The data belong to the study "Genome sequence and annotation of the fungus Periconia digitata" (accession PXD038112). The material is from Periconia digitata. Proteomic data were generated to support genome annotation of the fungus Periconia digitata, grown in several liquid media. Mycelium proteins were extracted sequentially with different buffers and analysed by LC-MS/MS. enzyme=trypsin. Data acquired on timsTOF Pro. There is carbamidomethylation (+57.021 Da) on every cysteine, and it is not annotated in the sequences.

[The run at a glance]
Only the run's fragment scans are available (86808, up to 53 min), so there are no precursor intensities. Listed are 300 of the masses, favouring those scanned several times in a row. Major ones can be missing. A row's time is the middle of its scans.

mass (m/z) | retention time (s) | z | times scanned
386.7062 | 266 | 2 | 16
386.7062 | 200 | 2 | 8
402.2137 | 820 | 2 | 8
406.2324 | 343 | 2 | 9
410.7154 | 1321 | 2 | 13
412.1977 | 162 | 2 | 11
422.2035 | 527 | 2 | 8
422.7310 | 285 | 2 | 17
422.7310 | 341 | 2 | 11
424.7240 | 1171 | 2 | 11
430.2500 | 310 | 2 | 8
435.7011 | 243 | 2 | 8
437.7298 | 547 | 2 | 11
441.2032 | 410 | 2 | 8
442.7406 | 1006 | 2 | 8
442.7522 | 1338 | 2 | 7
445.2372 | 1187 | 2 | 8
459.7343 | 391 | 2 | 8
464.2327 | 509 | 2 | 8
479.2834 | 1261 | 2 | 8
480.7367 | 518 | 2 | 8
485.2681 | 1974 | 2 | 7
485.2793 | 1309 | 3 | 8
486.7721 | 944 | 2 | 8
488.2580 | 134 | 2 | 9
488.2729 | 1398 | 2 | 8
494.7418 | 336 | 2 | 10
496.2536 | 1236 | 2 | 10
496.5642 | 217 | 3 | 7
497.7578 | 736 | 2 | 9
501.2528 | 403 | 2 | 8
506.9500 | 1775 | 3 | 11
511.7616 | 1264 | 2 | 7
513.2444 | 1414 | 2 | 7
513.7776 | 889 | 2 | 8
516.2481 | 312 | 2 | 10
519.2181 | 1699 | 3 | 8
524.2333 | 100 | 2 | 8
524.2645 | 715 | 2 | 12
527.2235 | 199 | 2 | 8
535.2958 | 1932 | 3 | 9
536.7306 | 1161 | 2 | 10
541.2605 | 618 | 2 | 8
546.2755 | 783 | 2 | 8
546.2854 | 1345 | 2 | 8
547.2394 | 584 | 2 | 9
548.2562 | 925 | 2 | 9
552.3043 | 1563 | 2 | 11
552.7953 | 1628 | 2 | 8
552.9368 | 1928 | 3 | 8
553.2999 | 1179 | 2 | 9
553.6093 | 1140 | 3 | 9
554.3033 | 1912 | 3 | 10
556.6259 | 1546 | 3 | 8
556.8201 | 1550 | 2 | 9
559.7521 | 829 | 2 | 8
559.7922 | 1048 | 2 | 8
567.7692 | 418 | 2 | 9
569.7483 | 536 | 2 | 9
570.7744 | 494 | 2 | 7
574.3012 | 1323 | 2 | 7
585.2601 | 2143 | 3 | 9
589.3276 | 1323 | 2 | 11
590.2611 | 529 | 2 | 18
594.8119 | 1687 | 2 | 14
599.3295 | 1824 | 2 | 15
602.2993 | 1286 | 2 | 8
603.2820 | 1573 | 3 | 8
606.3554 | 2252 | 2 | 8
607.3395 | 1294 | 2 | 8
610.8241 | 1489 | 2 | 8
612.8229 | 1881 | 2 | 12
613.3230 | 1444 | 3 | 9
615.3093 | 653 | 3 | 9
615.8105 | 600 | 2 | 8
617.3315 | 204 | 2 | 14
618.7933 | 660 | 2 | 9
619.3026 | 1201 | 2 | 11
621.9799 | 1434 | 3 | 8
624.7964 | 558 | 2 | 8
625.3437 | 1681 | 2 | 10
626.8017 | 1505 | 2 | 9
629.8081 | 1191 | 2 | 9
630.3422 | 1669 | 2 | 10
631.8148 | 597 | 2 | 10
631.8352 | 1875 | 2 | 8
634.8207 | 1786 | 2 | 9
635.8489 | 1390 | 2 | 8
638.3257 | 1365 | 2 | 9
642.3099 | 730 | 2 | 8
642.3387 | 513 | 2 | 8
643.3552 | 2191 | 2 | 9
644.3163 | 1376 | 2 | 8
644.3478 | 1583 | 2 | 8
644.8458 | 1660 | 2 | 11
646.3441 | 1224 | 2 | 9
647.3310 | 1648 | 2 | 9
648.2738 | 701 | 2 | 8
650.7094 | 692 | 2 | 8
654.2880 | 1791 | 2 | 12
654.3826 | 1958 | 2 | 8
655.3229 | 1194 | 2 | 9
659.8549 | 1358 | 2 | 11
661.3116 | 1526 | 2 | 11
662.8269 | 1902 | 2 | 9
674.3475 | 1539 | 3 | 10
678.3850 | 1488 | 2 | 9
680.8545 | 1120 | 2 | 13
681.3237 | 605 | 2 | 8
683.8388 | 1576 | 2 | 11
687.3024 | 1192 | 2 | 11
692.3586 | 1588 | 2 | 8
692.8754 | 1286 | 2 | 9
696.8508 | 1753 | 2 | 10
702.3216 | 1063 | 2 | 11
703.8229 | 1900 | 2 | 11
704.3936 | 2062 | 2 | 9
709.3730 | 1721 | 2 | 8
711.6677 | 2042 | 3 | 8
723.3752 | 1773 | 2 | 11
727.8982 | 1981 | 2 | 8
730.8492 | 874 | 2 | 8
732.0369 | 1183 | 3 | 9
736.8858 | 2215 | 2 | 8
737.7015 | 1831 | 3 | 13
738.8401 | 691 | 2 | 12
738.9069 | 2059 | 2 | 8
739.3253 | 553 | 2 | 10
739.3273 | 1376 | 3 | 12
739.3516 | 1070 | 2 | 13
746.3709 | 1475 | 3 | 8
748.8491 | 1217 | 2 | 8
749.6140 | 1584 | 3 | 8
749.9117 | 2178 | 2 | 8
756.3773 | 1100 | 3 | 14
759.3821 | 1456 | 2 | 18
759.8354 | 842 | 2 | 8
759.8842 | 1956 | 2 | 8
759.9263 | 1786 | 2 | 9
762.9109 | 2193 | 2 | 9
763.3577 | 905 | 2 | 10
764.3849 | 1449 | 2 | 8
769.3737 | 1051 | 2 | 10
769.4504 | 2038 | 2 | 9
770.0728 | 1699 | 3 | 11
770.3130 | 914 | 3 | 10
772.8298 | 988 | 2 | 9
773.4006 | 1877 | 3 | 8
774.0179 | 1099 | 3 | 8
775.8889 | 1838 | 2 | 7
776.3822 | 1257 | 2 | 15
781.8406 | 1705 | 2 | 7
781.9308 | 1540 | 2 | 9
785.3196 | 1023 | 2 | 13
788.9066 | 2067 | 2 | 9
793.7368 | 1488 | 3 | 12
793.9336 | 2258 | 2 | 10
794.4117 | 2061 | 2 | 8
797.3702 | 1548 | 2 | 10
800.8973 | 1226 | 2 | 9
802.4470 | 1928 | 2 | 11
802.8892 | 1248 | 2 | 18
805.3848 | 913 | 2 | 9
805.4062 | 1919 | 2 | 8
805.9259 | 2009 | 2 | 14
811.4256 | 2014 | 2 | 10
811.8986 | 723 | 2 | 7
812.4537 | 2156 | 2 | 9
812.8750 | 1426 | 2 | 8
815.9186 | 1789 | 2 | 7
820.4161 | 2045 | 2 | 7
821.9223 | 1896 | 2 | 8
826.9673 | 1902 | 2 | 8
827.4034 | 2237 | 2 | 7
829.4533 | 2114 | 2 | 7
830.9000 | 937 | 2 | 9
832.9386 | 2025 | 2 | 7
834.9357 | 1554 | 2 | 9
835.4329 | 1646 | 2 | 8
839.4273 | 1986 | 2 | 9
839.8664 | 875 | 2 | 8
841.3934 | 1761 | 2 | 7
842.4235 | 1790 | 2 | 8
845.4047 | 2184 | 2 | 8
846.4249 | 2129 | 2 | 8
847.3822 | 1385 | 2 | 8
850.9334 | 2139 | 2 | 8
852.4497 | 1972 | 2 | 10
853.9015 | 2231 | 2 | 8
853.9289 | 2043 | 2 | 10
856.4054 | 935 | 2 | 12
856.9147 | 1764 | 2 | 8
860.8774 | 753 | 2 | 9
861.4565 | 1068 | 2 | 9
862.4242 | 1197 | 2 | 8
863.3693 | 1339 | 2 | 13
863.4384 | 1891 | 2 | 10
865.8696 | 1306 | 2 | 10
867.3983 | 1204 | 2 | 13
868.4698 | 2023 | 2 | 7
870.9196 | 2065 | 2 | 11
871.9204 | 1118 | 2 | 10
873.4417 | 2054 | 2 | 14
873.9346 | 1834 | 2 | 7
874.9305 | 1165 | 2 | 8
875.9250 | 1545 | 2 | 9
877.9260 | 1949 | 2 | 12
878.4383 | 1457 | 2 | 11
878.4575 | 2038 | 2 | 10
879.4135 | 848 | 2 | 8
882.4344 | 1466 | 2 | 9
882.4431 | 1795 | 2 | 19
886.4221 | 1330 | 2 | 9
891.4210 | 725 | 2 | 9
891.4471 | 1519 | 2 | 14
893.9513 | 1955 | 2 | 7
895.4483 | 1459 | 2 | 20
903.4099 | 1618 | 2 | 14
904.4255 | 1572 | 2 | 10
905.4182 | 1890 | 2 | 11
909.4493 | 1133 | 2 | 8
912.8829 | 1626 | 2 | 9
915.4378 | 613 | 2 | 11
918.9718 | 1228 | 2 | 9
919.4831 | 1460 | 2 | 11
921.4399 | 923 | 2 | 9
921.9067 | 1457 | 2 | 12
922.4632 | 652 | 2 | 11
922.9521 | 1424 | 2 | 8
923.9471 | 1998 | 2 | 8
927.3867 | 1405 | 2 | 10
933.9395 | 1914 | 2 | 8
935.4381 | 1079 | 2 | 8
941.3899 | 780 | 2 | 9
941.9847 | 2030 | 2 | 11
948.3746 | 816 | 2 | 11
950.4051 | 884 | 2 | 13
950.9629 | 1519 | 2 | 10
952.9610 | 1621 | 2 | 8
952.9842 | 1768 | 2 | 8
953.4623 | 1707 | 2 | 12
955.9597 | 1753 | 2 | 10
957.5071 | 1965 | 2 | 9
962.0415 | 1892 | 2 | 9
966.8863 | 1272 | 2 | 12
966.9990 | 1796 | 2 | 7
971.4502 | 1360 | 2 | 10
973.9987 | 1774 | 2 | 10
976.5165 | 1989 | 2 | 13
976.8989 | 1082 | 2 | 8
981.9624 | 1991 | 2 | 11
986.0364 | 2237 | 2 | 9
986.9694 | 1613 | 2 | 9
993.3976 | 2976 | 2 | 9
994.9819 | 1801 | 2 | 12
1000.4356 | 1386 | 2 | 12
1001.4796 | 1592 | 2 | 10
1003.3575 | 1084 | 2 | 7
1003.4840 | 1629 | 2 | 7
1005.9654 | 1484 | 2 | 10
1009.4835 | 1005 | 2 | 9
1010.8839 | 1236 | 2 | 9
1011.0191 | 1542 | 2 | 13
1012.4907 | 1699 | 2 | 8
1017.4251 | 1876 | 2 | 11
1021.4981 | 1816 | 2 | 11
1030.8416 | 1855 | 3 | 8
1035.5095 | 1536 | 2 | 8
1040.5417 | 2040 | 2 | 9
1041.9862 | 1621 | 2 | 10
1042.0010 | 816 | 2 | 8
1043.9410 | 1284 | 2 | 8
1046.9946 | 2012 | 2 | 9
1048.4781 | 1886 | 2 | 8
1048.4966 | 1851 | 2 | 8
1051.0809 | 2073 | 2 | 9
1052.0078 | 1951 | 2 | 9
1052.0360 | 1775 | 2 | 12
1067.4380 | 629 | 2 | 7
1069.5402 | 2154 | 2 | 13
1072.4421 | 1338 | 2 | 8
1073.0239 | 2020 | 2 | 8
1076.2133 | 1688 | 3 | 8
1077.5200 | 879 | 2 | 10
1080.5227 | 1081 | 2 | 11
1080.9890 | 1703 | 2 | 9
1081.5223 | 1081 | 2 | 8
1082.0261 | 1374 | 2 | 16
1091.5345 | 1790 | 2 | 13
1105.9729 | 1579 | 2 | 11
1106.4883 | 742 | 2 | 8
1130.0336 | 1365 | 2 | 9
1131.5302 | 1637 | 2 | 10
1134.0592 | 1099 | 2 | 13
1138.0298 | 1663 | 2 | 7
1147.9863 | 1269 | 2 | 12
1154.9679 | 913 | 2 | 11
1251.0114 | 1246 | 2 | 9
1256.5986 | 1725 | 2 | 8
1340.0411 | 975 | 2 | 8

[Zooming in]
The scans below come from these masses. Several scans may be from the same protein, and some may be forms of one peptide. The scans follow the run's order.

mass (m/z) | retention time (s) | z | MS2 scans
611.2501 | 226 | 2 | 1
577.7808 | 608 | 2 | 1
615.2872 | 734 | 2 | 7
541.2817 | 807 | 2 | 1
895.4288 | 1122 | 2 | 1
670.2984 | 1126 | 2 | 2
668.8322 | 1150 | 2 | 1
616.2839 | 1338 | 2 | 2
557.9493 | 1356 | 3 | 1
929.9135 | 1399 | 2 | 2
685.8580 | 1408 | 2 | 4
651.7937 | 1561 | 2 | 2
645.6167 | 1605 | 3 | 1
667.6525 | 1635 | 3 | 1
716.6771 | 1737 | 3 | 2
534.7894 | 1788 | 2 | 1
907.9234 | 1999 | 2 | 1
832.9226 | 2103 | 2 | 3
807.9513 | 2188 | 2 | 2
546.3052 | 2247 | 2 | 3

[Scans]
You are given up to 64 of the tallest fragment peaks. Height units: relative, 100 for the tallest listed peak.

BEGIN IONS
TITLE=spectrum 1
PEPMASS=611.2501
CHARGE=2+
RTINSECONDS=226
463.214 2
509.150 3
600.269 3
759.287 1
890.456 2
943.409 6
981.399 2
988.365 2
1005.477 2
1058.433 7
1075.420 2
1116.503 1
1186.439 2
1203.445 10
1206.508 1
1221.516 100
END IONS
Sequences that fit:
1) YDDDLHDNSK - high, 99%
Annotated peaks: 1058.433 y9; 943.409 y8; 600.269 y5; 509.150 b4; 988.365 b8; 463.214 y4; 759.287 b6

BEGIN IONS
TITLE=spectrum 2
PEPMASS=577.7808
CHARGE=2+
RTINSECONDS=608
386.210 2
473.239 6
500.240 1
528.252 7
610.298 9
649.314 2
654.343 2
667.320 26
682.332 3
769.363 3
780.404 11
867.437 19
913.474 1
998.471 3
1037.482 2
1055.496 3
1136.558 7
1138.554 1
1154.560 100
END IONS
Sequences that fit:
1) VGMSIGHSPNR - high, 99%
Annotated peaks: 1154.560 p; 667.320 y6; 867.437 y8; 780.404 y7; 610.298 y5; 528.252 y10^2+; 473.239 y4; 998.471 y9; 1055.496 y10; 769.363 b8; 682.332 b7; 1037.482 y10-H2O; 649.314 y6-H2O; 386.210 y3

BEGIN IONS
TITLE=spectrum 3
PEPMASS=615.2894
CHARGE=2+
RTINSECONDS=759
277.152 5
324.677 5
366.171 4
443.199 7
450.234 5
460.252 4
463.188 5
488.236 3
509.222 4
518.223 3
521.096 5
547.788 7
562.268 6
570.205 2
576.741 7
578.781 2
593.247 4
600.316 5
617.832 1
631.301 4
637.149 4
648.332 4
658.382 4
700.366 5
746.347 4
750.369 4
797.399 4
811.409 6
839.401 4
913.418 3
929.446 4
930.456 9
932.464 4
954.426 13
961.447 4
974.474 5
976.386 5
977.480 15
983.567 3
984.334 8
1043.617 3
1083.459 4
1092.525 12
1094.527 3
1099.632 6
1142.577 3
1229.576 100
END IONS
Sequences that fit:
1) HDLNPVYDEK - high, 99%
Annotated peaks: 1229.576 p; 977.480 y8; 954.426 b8; 1092.525 y9; 811.409 a7; 463.188 b4-NH3; 750.369 y6; 1083.459 b9; 839.401 b7; 366.171 b3

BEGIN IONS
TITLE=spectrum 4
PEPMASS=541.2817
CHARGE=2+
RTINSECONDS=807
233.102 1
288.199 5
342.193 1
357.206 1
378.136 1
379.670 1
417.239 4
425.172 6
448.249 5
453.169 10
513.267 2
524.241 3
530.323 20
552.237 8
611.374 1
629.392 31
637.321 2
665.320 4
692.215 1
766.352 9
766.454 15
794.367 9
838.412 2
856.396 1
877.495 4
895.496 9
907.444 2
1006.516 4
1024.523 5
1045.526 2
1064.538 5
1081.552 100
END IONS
Sequences that fit:
1) GEEHVIEIR - high, 99%
Annotated peaks: 1081.552 p; 629.392 y5; 530.323 y4; 766.454 y6; 453.169 b4; 895.496 y7; 794.367 b7; 552.237 b5; 425.172 a4; 1024.523 y8; 448.249 y7^2+; 288.199 y2; 665.320 b6; 417.239 y3; 877.495 y7-H2O; 1006.516 y8-H2O; 524.241 a5; 907.444 b8; 637.321 a6; 611.374 y5-H2O

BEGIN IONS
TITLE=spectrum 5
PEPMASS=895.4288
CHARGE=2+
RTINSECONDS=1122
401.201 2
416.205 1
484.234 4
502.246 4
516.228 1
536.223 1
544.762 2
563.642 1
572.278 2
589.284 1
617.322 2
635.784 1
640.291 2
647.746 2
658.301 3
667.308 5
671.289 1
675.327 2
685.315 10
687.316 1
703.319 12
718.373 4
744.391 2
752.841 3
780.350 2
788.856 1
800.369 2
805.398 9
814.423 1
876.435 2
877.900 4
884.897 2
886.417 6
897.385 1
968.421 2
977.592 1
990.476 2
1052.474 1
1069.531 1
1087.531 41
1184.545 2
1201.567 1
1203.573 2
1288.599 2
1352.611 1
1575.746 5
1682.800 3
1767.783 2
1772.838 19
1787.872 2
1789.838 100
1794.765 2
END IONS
Sequences that fit:
1) TLADTSNPNASTEELAR - high, 99%
Annotated peaks: 1789.838 p; 1087.531 y10; 703.319 b7; 685.315 b7-H2O; 805.398 y7; 886.417 p-H2O^2+; 502.246 b5; 718.373 y6; 484.234 b5-H2O; 752.841 y14^2+; 800.369 b8; 675.327 a7; 1184.545 y11-NH3; 968.421 b10-NH3; 401.201 b4; 1288.599 y12; 617.322 y5; 876.435 y8; 990.476 y9; 589.284 b6; 897.385 b9-NH3; 1201.567 y11; 1069.531 y10-H2O

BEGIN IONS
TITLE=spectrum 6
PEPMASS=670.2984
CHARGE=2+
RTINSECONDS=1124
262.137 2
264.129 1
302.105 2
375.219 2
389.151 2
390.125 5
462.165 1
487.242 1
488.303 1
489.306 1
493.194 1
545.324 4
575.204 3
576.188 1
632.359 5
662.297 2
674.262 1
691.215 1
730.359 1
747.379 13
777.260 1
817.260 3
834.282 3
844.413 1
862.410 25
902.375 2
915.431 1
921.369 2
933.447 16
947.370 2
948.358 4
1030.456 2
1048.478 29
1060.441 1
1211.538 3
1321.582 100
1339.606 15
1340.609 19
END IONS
Sequences that fit:
1) QYDADDSGLIDK - high, 99%
Annotated peaks: 1048.478 y10; 862.410 y8; 933.447 y9; 747.379 y7; 632.359 y6; 390.125 b3-NH3; 948.358 b9-NH3; 545.324 y5; 834.282 b8-H2O; 575.204 b5-H2O; 1211.538 y11; 1030.456 y10-H2O; 262.137 y2; 375.219 y3; 389.151 b3-H2O; 947.370 b9-H2O; 844.413 y8-H2O; 264.129 a2; 488.303 y4; 730.359 y7-NH3; 576.188 b5-NH3; 777.260 b7-H2O; 691.215 b6-NH3; 915.431 y9-H2O; 1060.441 b10-H2O

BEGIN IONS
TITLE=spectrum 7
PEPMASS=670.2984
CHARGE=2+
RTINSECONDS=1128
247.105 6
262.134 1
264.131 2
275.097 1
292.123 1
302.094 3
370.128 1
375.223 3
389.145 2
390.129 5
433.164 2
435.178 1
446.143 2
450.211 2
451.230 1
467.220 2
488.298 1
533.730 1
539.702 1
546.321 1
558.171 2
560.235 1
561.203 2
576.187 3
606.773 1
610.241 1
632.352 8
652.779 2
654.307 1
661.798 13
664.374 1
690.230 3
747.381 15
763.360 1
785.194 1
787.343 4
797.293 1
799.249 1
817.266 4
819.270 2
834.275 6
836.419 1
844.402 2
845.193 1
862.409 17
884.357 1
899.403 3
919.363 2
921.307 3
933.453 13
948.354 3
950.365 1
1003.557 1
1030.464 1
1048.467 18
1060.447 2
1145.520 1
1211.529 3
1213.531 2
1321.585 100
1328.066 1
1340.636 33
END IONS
The same precursor as scan 6 and at about the same time. Shared peaks include scan 6's y3, y4, y6, y7, y8, y9, y10 and y11.
Sequences that fit:
1) QYDADDSGLIDK - high, 99%
Annotated peaks: 1048.467 y10; 862.409 y8; 747.381 y7; 933.453 y9; 632.352 y6; 834.275 b8-H2O; 390.129 b3-NH3; 1211.529 y11; 948.354 b9-NH3; 375.223 y3; 302.094 internal DAD; 576.187 b5-NH3; 690.230 b6-H2O; 264.131 a2; 389.145 b3-H2O; 467.220 y9^2+; 844.402 y8-H2O; 1060.447 b10-H2O; 262.134 y2; 1030.464 y10-H2O; 292.123 b2; 275.097 b2-NH3; 488.298 y4

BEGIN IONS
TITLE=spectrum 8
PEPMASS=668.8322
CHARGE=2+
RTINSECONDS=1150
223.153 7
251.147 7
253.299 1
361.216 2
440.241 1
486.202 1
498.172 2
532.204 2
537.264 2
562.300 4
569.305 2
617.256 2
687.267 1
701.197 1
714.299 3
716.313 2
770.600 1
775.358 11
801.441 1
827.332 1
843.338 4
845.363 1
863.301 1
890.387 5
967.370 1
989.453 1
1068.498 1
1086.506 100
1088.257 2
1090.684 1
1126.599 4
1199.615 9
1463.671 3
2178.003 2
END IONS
Sequences that fit:
1) HIPVDGVMDEPK - fairly high, 90%
Annotated peaks: 1086.506 y10; 775.358 y7; 251.147 b2; 223.153 a2; 890.387 y8; 562.300 b5; 989.453 y9; 1068.498 y10-H2O

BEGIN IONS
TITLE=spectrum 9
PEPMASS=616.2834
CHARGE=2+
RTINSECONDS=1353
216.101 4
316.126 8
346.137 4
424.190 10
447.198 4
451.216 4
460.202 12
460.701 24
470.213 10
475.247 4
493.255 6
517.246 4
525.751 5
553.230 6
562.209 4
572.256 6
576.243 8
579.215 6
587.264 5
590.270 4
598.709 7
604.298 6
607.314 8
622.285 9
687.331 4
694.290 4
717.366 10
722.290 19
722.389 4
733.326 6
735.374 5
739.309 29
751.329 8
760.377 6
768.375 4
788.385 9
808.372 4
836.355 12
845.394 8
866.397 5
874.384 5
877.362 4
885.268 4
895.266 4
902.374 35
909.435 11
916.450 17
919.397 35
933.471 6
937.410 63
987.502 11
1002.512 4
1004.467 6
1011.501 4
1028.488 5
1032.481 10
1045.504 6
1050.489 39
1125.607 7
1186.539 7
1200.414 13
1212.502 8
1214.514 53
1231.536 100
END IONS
Sequences that fit:
1) WEATHNPTLY - high, 99%
Annotated peaks: 937.410 b8; 1050.489 b9; 919.397 b8-H2O; 739.309 b6; 460.701 b8-NH3^2+; 722.290 b6-NH3; 916.450 y8; 460.202 b8-H2O^2+; 836.355 b7; 1032.481 b9-H2O; 424.190 internal ATHN; 845.394 y7; 316.126 b2; 607.314 y5; 493.255 y4; 1045.504 y9; 525.751 b9^2+; 475.247 y4-H2O; 590.270 y5-NH3; 808.372 a7; 517.246 b9-NH3^2+

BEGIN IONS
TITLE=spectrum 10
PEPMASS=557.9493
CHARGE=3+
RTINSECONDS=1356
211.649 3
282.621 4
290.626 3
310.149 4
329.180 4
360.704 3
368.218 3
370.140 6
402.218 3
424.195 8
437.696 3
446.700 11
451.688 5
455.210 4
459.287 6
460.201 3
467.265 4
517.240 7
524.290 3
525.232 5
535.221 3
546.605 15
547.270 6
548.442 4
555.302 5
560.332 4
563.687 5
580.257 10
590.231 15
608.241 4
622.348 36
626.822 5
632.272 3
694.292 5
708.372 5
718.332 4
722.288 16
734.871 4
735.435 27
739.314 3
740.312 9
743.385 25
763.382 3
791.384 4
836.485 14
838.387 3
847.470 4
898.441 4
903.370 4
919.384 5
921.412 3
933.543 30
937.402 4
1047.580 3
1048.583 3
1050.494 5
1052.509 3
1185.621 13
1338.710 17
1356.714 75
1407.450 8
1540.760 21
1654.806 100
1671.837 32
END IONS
Against scan 9, the neutral mass is about 440.27 Da heavier. Shared peaks include that scan's b6, b8 and b9. Moved by the same mass: scan 9's y4 to 933.543 (y8 here), y5 to 1047.580 (y9 here), y8 to 1356.714 (y12 here).
Sequences that fit:
1) WEATHNPTLYIQAK - high, 99%
Annotated peaks: 1356.714 y12; 622.348 y5; 1671.837 p; 933.543 y8; 735.435 y6; 743.385 y13^2+; 1338.710 y12-H2O; 722.288 b6-NH3; 836.485 y7; 517.240 b9-NH3^2+; 459.287 y4; 1050.494 b9; 919.384 b8-H2O; 467.265 y8^2+; 734.871 y13-NH3^2+; 329.180 y3-NH3; 937.402 b8; 310.149 internal ATH; 368.218 y6^2+; 739.314 b6; 763.382 b13^2+; 524.290 y9^2+; 460.201 b8-H2O^2+; 1048.583 y9 isotope; 1047.580 y9

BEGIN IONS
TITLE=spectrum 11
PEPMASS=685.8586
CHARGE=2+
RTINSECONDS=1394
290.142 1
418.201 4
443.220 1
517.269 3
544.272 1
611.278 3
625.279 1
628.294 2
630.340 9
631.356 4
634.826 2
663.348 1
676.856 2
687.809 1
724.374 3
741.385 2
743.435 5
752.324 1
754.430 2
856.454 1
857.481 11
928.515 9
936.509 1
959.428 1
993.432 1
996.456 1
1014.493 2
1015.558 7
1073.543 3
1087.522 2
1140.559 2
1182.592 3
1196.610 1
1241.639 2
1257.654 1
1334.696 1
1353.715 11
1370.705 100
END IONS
Sequences that fit:
1) LGANSANILVQDR - fairly high, 90%
Annotated peaks: 857.481 y7; 928.515 y8; 630.340 y5; 1015.558 y9; 743.435 y6; 418.201 y3; 724.374 b8-NH3; 517.269 y4; 611.278 b7-NH3; 1182.592 y11-H2O; 676.856 p-H2O^2+; 628.294 b7; 741.385 b8; 1257.654 y12; 443.220 b5; 290.142 y2; 1196.610 b12; 936.509 b10-NH3

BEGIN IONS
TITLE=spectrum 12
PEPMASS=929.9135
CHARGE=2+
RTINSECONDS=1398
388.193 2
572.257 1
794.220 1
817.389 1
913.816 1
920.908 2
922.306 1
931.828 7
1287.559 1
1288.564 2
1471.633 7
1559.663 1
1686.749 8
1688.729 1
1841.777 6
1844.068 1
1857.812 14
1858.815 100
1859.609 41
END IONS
Sequences that fit:
1) TAQSPSPDEEDDDALLR - fairly high, 85%
Annotated peaks: 1686.749 y15; 1471.633 y13; 920.908 p-H2O^2+; 817.389 y7; 1287.559 y11; 572.257 b6

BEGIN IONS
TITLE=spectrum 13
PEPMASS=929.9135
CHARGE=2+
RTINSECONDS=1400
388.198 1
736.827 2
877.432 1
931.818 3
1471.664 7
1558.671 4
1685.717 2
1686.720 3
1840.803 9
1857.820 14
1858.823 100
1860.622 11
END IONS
Sequences that fit:
1) TAQSPSPDEEDDDALLR - low, 60%
Annotated peaks: 1858.823 p; 1471.664 y13; 1558.671 y14; 1686.720 y15

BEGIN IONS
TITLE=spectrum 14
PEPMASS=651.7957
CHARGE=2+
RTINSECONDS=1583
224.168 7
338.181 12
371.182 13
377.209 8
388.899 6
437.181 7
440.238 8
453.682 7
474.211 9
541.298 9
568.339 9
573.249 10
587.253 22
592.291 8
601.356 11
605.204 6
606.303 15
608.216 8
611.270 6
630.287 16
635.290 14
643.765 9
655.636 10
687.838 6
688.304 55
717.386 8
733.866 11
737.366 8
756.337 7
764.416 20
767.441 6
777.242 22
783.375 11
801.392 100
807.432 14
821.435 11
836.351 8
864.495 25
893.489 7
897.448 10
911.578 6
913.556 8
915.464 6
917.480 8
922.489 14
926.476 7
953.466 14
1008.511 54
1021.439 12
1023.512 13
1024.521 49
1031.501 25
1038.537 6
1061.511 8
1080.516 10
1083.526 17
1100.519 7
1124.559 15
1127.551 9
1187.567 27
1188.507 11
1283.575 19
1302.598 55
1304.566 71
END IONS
Sequences that fit:
1) SDADIITHVATC - high, 99%
Annotated peaks: 801.392 y7; 1302.598 p; 688.304 y6; 587.253 y5; 1124.559 b11; 1023.512 b10; 338.181 internal THV; 783.375 y7-H2O; 1100.519 y10

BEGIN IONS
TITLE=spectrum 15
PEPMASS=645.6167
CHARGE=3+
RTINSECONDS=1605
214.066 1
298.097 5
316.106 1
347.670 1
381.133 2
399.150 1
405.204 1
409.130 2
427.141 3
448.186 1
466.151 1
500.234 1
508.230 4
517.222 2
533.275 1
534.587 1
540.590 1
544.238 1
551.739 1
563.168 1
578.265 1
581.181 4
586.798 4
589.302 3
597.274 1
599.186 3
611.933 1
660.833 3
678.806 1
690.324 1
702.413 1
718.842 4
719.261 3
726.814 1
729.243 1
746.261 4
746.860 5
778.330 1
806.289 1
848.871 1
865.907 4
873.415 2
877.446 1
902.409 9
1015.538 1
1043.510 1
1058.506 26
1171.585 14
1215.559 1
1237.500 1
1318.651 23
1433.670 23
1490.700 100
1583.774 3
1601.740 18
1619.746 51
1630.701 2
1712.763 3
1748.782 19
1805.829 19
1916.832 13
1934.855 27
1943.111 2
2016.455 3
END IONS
Sequences that fit:
1) EGEEGDFIRPDELGDEK - high, 99%
Annotated peaks: 1490.700 y13; 1619.746 y14; 1934.855 p; 1058.506 y9; 1433.670 y12; 1318.651 y11; 1748.782 y15; 1601.740 y14-H2O; 1171.585 y10; 902.409 y8; 298.097 b3-H2O; 746.261 b7-H2O; 508.230 b9-H2O^2+; 427.141 b4-H2O; 599.186 b6-H2O; 517.222 b9^2+; 316.106 b3; 690.324 y6

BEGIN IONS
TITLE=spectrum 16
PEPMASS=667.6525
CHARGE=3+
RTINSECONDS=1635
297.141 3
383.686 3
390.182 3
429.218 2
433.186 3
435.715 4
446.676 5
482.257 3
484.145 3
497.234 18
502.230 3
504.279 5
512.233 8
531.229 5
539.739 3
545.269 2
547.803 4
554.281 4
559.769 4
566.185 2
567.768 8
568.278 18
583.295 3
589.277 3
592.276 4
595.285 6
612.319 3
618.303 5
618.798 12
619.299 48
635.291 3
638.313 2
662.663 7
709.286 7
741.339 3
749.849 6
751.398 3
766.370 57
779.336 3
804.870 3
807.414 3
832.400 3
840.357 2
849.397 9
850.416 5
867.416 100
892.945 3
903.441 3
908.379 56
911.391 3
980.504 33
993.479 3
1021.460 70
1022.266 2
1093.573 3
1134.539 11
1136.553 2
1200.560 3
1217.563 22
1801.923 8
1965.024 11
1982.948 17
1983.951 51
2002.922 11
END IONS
Sequences that fit:
1) AQQHQGEELLTFDETVR - high, 99%
Annotated peaks: 867.416 y7; 1021.460 b9; 766.370 y6; 908.379 b8; 619.299 y5; 980.504 y8; 1217.563 b11-H2O; 1134.539 b10; 849.397 y7-H2O; 567.768 b10^2+; 504.279 y4; 618.303 b11^2+; 779.336 b7; 297.141 b5^2+; 804.870 b14-H2O^2+; 1093.573 y9; 502.230 b9-H2O^2+; 383.686 y6^2+

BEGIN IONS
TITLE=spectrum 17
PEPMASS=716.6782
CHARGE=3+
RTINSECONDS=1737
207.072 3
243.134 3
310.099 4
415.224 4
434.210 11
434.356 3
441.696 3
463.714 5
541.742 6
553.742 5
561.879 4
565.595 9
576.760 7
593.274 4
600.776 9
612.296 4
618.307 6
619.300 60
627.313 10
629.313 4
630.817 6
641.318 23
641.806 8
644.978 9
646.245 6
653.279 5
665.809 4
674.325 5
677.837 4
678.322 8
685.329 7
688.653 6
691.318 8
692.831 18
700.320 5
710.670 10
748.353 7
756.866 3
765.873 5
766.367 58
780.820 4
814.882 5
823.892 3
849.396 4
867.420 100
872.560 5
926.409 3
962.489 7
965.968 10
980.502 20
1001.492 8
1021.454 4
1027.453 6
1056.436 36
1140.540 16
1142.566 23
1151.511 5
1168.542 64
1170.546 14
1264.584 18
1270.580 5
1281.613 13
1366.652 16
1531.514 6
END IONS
Relative to scan 16, the neutral mass is about 147.08 Da heavier. The peaks in common include that scan's y5, y6, y7 and y8. Moved by the same mass, divided by the ion's charge: scan 16's b7 to 926.409 (b8 here), b9 to 1168.542 (b10 here), b10 to 1281.613 (b11 here), b10^2+ to 641.318 (b11^2+ here).
Sequences that fit:
1) FAQQHQGEELLTFDETVR - fairly high, 90%
Annotated peaks: 867.420 y7; 1168.542 b10; 619.300 y5; 766.367 y6; 641.318 b11^2+; 980.502 y8; 1264.584 b11-NH3; 1140.540 a10; 1281.613 b11; 434.210 y7^2+; 710.670 p-H2O^3+; 748.353 y6-H2O; 962.489 y8-H2O; 1151.511 b10-NH3; 463.714 b8^2+; 612.296 b5; 849.396 y7-H2O; 926.409 b8; 756.866 b13-NH3^2+; 243.134 internal EL

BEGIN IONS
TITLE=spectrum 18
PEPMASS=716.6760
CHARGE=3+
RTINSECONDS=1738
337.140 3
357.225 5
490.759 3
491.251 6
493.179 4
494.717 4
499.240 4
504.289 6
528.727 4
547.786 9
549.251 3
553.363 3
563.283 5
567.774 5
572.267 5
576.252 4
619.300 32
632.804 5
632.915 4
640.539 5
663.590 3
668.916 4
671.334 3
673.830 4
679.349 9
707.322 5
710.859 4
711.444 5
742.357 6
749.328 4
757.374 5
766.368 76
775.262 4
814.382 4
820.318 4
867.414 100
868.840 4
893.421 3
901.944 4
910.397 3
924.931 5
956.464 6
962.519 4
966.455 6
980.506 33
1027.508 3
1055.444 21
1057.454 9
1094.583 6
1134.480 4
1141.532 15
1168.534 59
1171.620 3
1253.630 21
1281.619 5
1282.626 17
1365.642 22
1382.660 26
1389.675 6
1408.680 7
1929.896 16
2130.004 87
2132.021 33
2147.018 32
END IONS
Same precursor as scan 17 and at about the same time. Recurring here: that scan's b10, b11, y5, y6, y7 and y8.
Sequences that fit:
1) FAQQHQGEELLTFDETVR - fairly high, 90%
Annotated peaks: 867.414 y7; 766.368 y6; 1168.534 b10; 980.506 y8; 619.300 y5; 1382.660 b12; 1365.642 b12-NH3; 1055.444 b9; 1929.896 y16; 1408.680 y12; 956.464 y16-H2O^2+; 632.804 b11-NH3^2+; 1281.619 b11; 357.225 y3-H2O; 576.252 b10-NH3^2+; 814.382 b14-NH3^2+; 749.328 y6-NH3; 490.759 y8^2+

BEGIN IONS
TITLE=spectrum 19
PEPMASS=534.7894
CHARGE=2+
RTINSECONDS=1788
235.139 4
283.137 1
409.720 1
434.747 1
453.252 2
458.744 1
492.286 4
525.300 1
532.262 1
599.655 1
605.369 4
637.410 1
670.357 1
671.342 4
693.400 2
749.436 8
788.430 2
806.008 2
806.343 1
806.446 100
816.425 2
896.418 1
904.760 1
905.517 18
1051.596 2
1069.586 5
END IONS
Sequences that fit:
1) YVGGSLGIFR - high, 99%
Annotated peaks: 806.446 y8; 905.517 y9; 749.436 y7; 492.286 y4; 235.139 a2; 605.369 y5; 788.430 y8-H2O; 453.252 y9^2+

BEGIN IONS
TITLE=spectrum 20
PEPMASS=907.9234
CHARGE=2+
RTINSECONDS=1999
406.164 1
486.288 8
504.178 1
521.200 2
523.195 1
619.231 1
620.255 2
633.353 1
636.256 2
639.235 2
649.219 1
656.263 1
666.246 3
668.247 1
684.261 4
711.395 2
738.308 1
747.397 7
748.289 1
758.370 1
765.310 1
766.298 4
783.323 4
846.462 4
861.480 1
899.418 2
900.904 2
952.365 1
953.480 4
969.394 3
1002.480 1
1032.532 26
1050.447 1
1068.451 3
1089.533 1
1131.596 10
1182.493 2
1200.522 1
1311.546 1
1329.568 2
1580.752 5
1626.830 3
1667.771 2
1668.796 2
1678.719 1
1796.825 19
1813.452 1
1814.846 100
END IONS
Sequences that fit:
1) FSGNDYVGEVNFPLEK - high, 99%
Annotated peaks: 1814.846 p; 1032.532 y9; 1131.596 y10; 486.288 y4; 747.397 y6; 1580.752 y14; 783.323 b7; 766.298 b7-NH3; 846.462 y7; 684.261 b6; 1068.451 b10; 666.246 b6-H2O; 969.394 b9; 521.200 b5; 1182.493 b11; 1329.568 b12; 1667.771 y15; 899.418 p-NH3^2+; 504.178 b5-NH3; 952.365 b9-NH3; 1311.546 b12-H2O; 633.353 y5; 765.310 b7-H2O; 406.164 b4; 656.263 a6; 1050.447 b10-H2O

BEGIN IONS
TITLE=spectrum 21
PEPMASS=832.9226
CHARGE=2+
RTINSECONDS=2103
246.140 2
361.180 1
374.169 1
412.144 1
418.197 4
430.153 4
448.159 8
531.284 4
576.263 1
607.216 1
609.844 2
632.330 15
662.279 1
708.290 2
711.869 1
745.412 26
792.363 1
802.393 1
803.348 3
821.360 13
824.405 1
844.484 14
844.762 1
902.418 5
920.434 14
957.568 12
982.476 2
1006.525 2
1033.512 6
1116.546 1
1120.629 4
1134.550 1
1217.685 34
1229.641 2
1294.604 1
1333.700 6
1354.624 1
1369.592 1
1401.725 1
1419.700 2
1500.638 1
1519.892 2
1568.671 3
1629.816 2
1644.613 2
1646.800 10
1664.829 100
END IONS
Sequences that fit:
1) SGTSDPYLVLTLGDAR - high, 99%
Annotated peaks: 1664.829 p; 1217.685 y11; 745.412 y7; 632.330 y6; 920.434 b9; 844.484 y8; 821.360 b8; 957.568 y9; 448.159 b5; 1033.512 b10; 902.418 b9-H2O; 418.197 y4; 531.284 y5; 430.153 b5-H2O; 1120.629 y10; 803.348 b8-H2O; 708.290 b7; 1419.700 b14; 1229.641 b12-H2O; 824.405 p-NH3^2+; 1134.550 b11; 361.180 y3; 1116.546 b11-H2O; 1401.725 y13-H2O

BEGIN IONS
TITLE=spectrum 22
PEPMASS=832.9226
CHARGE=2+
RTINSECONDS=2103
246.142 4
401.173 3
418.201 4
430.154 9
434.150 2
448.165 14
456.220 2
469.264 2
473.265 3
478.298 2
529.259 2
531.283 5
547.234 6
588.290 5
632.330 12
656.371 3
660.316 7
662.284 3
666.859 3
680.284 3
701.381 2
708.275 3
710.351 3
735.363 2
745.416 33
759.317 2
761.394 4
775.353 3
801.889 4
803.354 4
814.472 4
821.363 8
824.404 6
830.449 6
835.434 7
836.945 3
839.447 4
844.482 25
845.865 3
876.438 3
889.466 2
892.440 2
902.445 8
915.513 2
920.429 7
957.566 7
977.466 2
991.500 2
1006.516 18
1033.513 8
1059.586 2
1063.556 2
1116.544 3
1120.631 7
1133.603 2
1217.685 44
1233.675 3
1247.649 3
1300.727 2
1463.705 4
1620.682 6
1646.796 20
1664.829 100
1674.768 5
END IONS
The same precursor as scan 21 and at about the same time. Shared peaks include that scan's y4, y5, y6, y7, y8, y9, y10 and y11.
Sequences that fit:
1) SGTSDPYLVLTLGDAR - high, 99%
Annotated peaks: 1664.829 p; 1217.685 y11; 745.416 y7; 844.482 y8; 448.165 b5; 632.330 y6; 430.154 b5-H2O; 1033.513 b10; 821.363 b8; 1120.631 y10; 920.429 b9; 957.566 y9; 824.404 p-NH3^2+; 531.283 y5; 418.201 y4; 803.354 b8-H2O; 401.173 y4-NH3; 1116.544 b11-H2O; 1247.649 b12; 666.859 y12^2+; 708.275 b7; 680.284 a7; 892.440 a9
Probable co-eluting peptide: CICIIPQFEVSTAK (2+, m/z 833.42): 434.150 b3; 547.234 b4; 660.316 b5; 1006.516 y9

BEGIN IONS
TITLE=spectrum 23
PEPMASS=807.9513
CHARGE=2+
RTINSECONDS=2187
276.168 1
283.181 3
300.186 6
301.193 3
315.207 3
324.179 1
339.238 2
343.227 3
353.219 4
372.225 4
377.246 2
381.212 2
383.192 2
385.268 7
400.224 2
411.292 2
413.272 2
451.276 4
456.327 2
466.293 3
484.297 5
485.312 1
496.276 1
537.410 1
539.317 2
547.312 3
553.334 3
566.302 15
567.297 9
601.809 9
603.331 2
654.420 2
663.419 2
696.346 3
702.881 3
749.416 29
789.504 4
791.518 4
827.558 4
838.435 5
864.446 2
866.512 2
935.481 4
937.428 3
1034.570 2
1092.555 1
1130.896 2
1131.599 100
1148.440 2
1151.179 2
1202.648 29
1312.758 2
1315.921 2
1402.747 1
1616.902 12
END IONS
Sequences that fit:
1) VLSIAPVADPSTGLFK - high, 99%
Annotated peaks: 1131.599 y11; 749.416 y7; 1202.648 y12; 566.302 y11^2+; 300.186 b3; 935.481 y9; 413.272 b4; 866.512 b9; 864.446 y8; 383.192 internal PVAD; 1034.570 y10; 276.168 y2-H2O; 1402.747 y14

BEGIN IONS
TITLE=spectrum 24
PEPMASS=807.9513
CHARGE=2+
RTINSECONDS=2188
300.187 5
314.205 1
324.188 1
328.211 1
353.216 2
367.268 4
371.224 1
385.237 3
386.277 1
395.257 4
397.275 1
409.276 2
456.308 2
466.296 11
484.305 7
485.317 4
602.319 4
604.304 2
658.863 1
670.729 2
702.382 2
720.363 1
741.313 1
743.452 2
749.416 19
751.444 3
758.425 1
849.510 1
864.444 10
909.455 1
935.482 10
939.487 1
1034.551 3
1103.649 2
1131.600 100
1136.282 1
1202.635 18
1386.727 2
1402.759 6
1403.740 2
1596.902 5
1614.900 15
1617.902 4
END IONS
The same precursor as scan 23 and at about the same time. Recurring here: scan 23's b3, y7, y8, y9, y10, y11, y12 and y14.
Sequences that fit:
1) VLSIAPVADPSTGLFK - high, 99%
Annotated peaks: 1131.600 y11; 749.416 y7; 1202.635 y12; 1614.900 p; 466.296 b5-H2O; 935.482 y9; 864.444 y8; 484.305 b5; 1402.759 y14; 300.187 b3; 1034.551 y10; 314.205 internal LSI; 758.425 y15^2+

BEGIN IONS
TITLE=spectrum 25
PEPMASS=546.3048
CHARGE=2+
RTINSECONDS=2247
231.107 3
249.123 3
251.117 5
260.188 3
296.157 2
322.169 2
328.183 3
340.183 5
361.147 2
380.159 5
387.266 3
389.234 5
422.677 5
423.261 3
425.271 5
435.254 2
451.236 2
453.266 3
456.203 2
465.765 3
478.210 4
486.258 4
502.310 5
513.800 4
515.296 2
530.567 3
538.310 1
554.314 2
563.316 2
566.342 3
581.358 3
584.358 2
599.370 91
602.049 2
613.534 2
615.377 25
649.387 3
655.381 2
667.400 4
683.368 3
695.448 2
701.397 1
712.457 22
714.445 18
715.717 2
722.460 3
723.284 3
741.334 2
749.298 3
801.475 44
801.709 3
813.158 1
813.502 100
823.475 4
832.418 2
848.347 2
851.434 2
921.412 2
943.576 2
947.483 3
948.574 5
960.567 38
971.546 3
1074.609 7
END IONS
Sequences that fit:
1) MFTLPLELK - high, 99%
Annotated peaks: 813.502 y7; 599.370 y5; 960.567 y8; 712.457 y6; 502.310 y4; 380.159 b3; 340.183 internal PLE; 425.271 internal TLPL; 251.117 a2; 389.234 y3; 581.358 y5-H2O; 453.266 internal LPLE; 249.123 internal FT; 832.418 b7

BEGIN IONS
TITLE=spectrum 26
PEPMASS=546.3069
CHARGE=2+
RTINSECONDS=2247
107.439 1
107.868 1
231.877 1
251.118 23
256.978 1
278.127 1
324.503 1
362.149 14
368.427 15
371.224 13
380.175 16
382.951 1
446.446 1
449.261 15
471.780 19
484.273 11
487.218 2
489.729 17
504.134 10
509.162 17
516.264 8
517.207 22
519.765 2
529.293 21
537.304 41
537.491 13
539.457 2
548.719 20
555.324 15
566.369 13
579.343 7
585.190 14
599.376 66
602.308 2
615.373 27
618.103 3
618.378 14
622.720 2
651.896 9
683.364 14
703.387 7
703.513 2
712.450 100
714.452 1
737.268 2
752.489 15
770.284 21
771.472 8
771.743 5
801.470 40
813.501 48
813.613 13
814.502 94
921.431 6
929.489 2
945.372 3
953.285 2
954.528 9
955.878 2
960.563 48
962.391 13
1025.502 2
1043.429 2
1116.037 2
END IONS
The same precursor as scan 25 and at about the same time. The peaks in common include that scan's y5, y6, y7 and y8.
Sequences that fit:
1) MFTLPLELK - high, 98%
Annotated peaks: 712.450 y6; 599.376 y5; 960.563 y8; 813.501 y7; 537.304 p-H2O^2+; 251.118 a2; 471.780 y8-H2O^2+; 362.149 b3-H2O; 371.224 y3-H2O; 703.387 b6

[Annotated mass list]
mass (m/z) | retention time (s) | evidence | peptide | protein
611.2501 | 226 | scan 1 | YDDDLHDNSK | PSD2
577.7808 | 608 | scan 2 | VGMSIGHSPNR | PSD2
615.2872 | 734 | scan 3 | HDLNPVYDEK | PSD2
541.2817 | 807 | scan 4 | GEEHVIEIR | PSD2
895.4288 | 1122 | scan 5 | TLADTSNPNASTEELAR | PSD2
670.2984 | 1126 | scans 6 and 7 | QYDADDSGLIDK | PSD2
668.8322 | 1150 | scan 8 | HIPVDGVMDEPK | PSD2
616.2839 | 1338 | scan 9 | WEATHNPTLY | PSD2
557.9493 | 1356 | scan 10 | WEATHNPTLYIQAK | PSD2
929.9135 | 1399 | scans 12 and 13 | TAQSPSPDEEDDDALLR | PSD2
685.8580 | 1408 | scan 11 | LGANSANILVQDR | PSD2
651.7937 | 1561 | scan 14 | SDADIITHVATC | PSD2
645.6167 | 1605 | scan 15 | EGEEGDFIRPDELGDEK | PSD2
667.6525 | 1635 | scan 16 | AQQHQGEELLTFDETVR | PSD2
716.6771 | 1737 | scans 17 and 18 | FAQQHQGEELLTFDETVR | PSD2
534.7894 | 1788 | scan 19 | YVGGSLGIFR | PSD2
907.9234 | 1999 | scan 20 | FSGNDYVGEVNFPLEK | PSD2
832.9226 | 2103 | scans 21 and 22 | SGTSDPYLVLTLGDAR | PSD2
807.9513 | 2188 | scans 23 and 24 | VLSIAPVADPSTGLFK | PSD2
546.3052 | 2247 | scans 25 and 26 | MFTLPLELK | PSD2

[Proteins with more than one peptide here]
- Scans 1, 2, 3, 4, 5, 6, 7, 8, 9, 10, 11, 12, 14, 15, 16, 17, 18, 19, 20, 21, 22, 23, 24, 25 and 26: 20 peptides of Phosphatidylserine decarboxylase proenzyme 2 (PSD2, A0A9W4XWJ3). These scans cover residues 70-85, 176-192, 198-214, 319-328, 352-383, 479-487, 492-505, 523-534, 560-577, 644-669, 683-694, 735-747, 898-907, 917-928, 1017-1026 and 1035-1045 of its 1086 residues. Scan 13 may belong here too.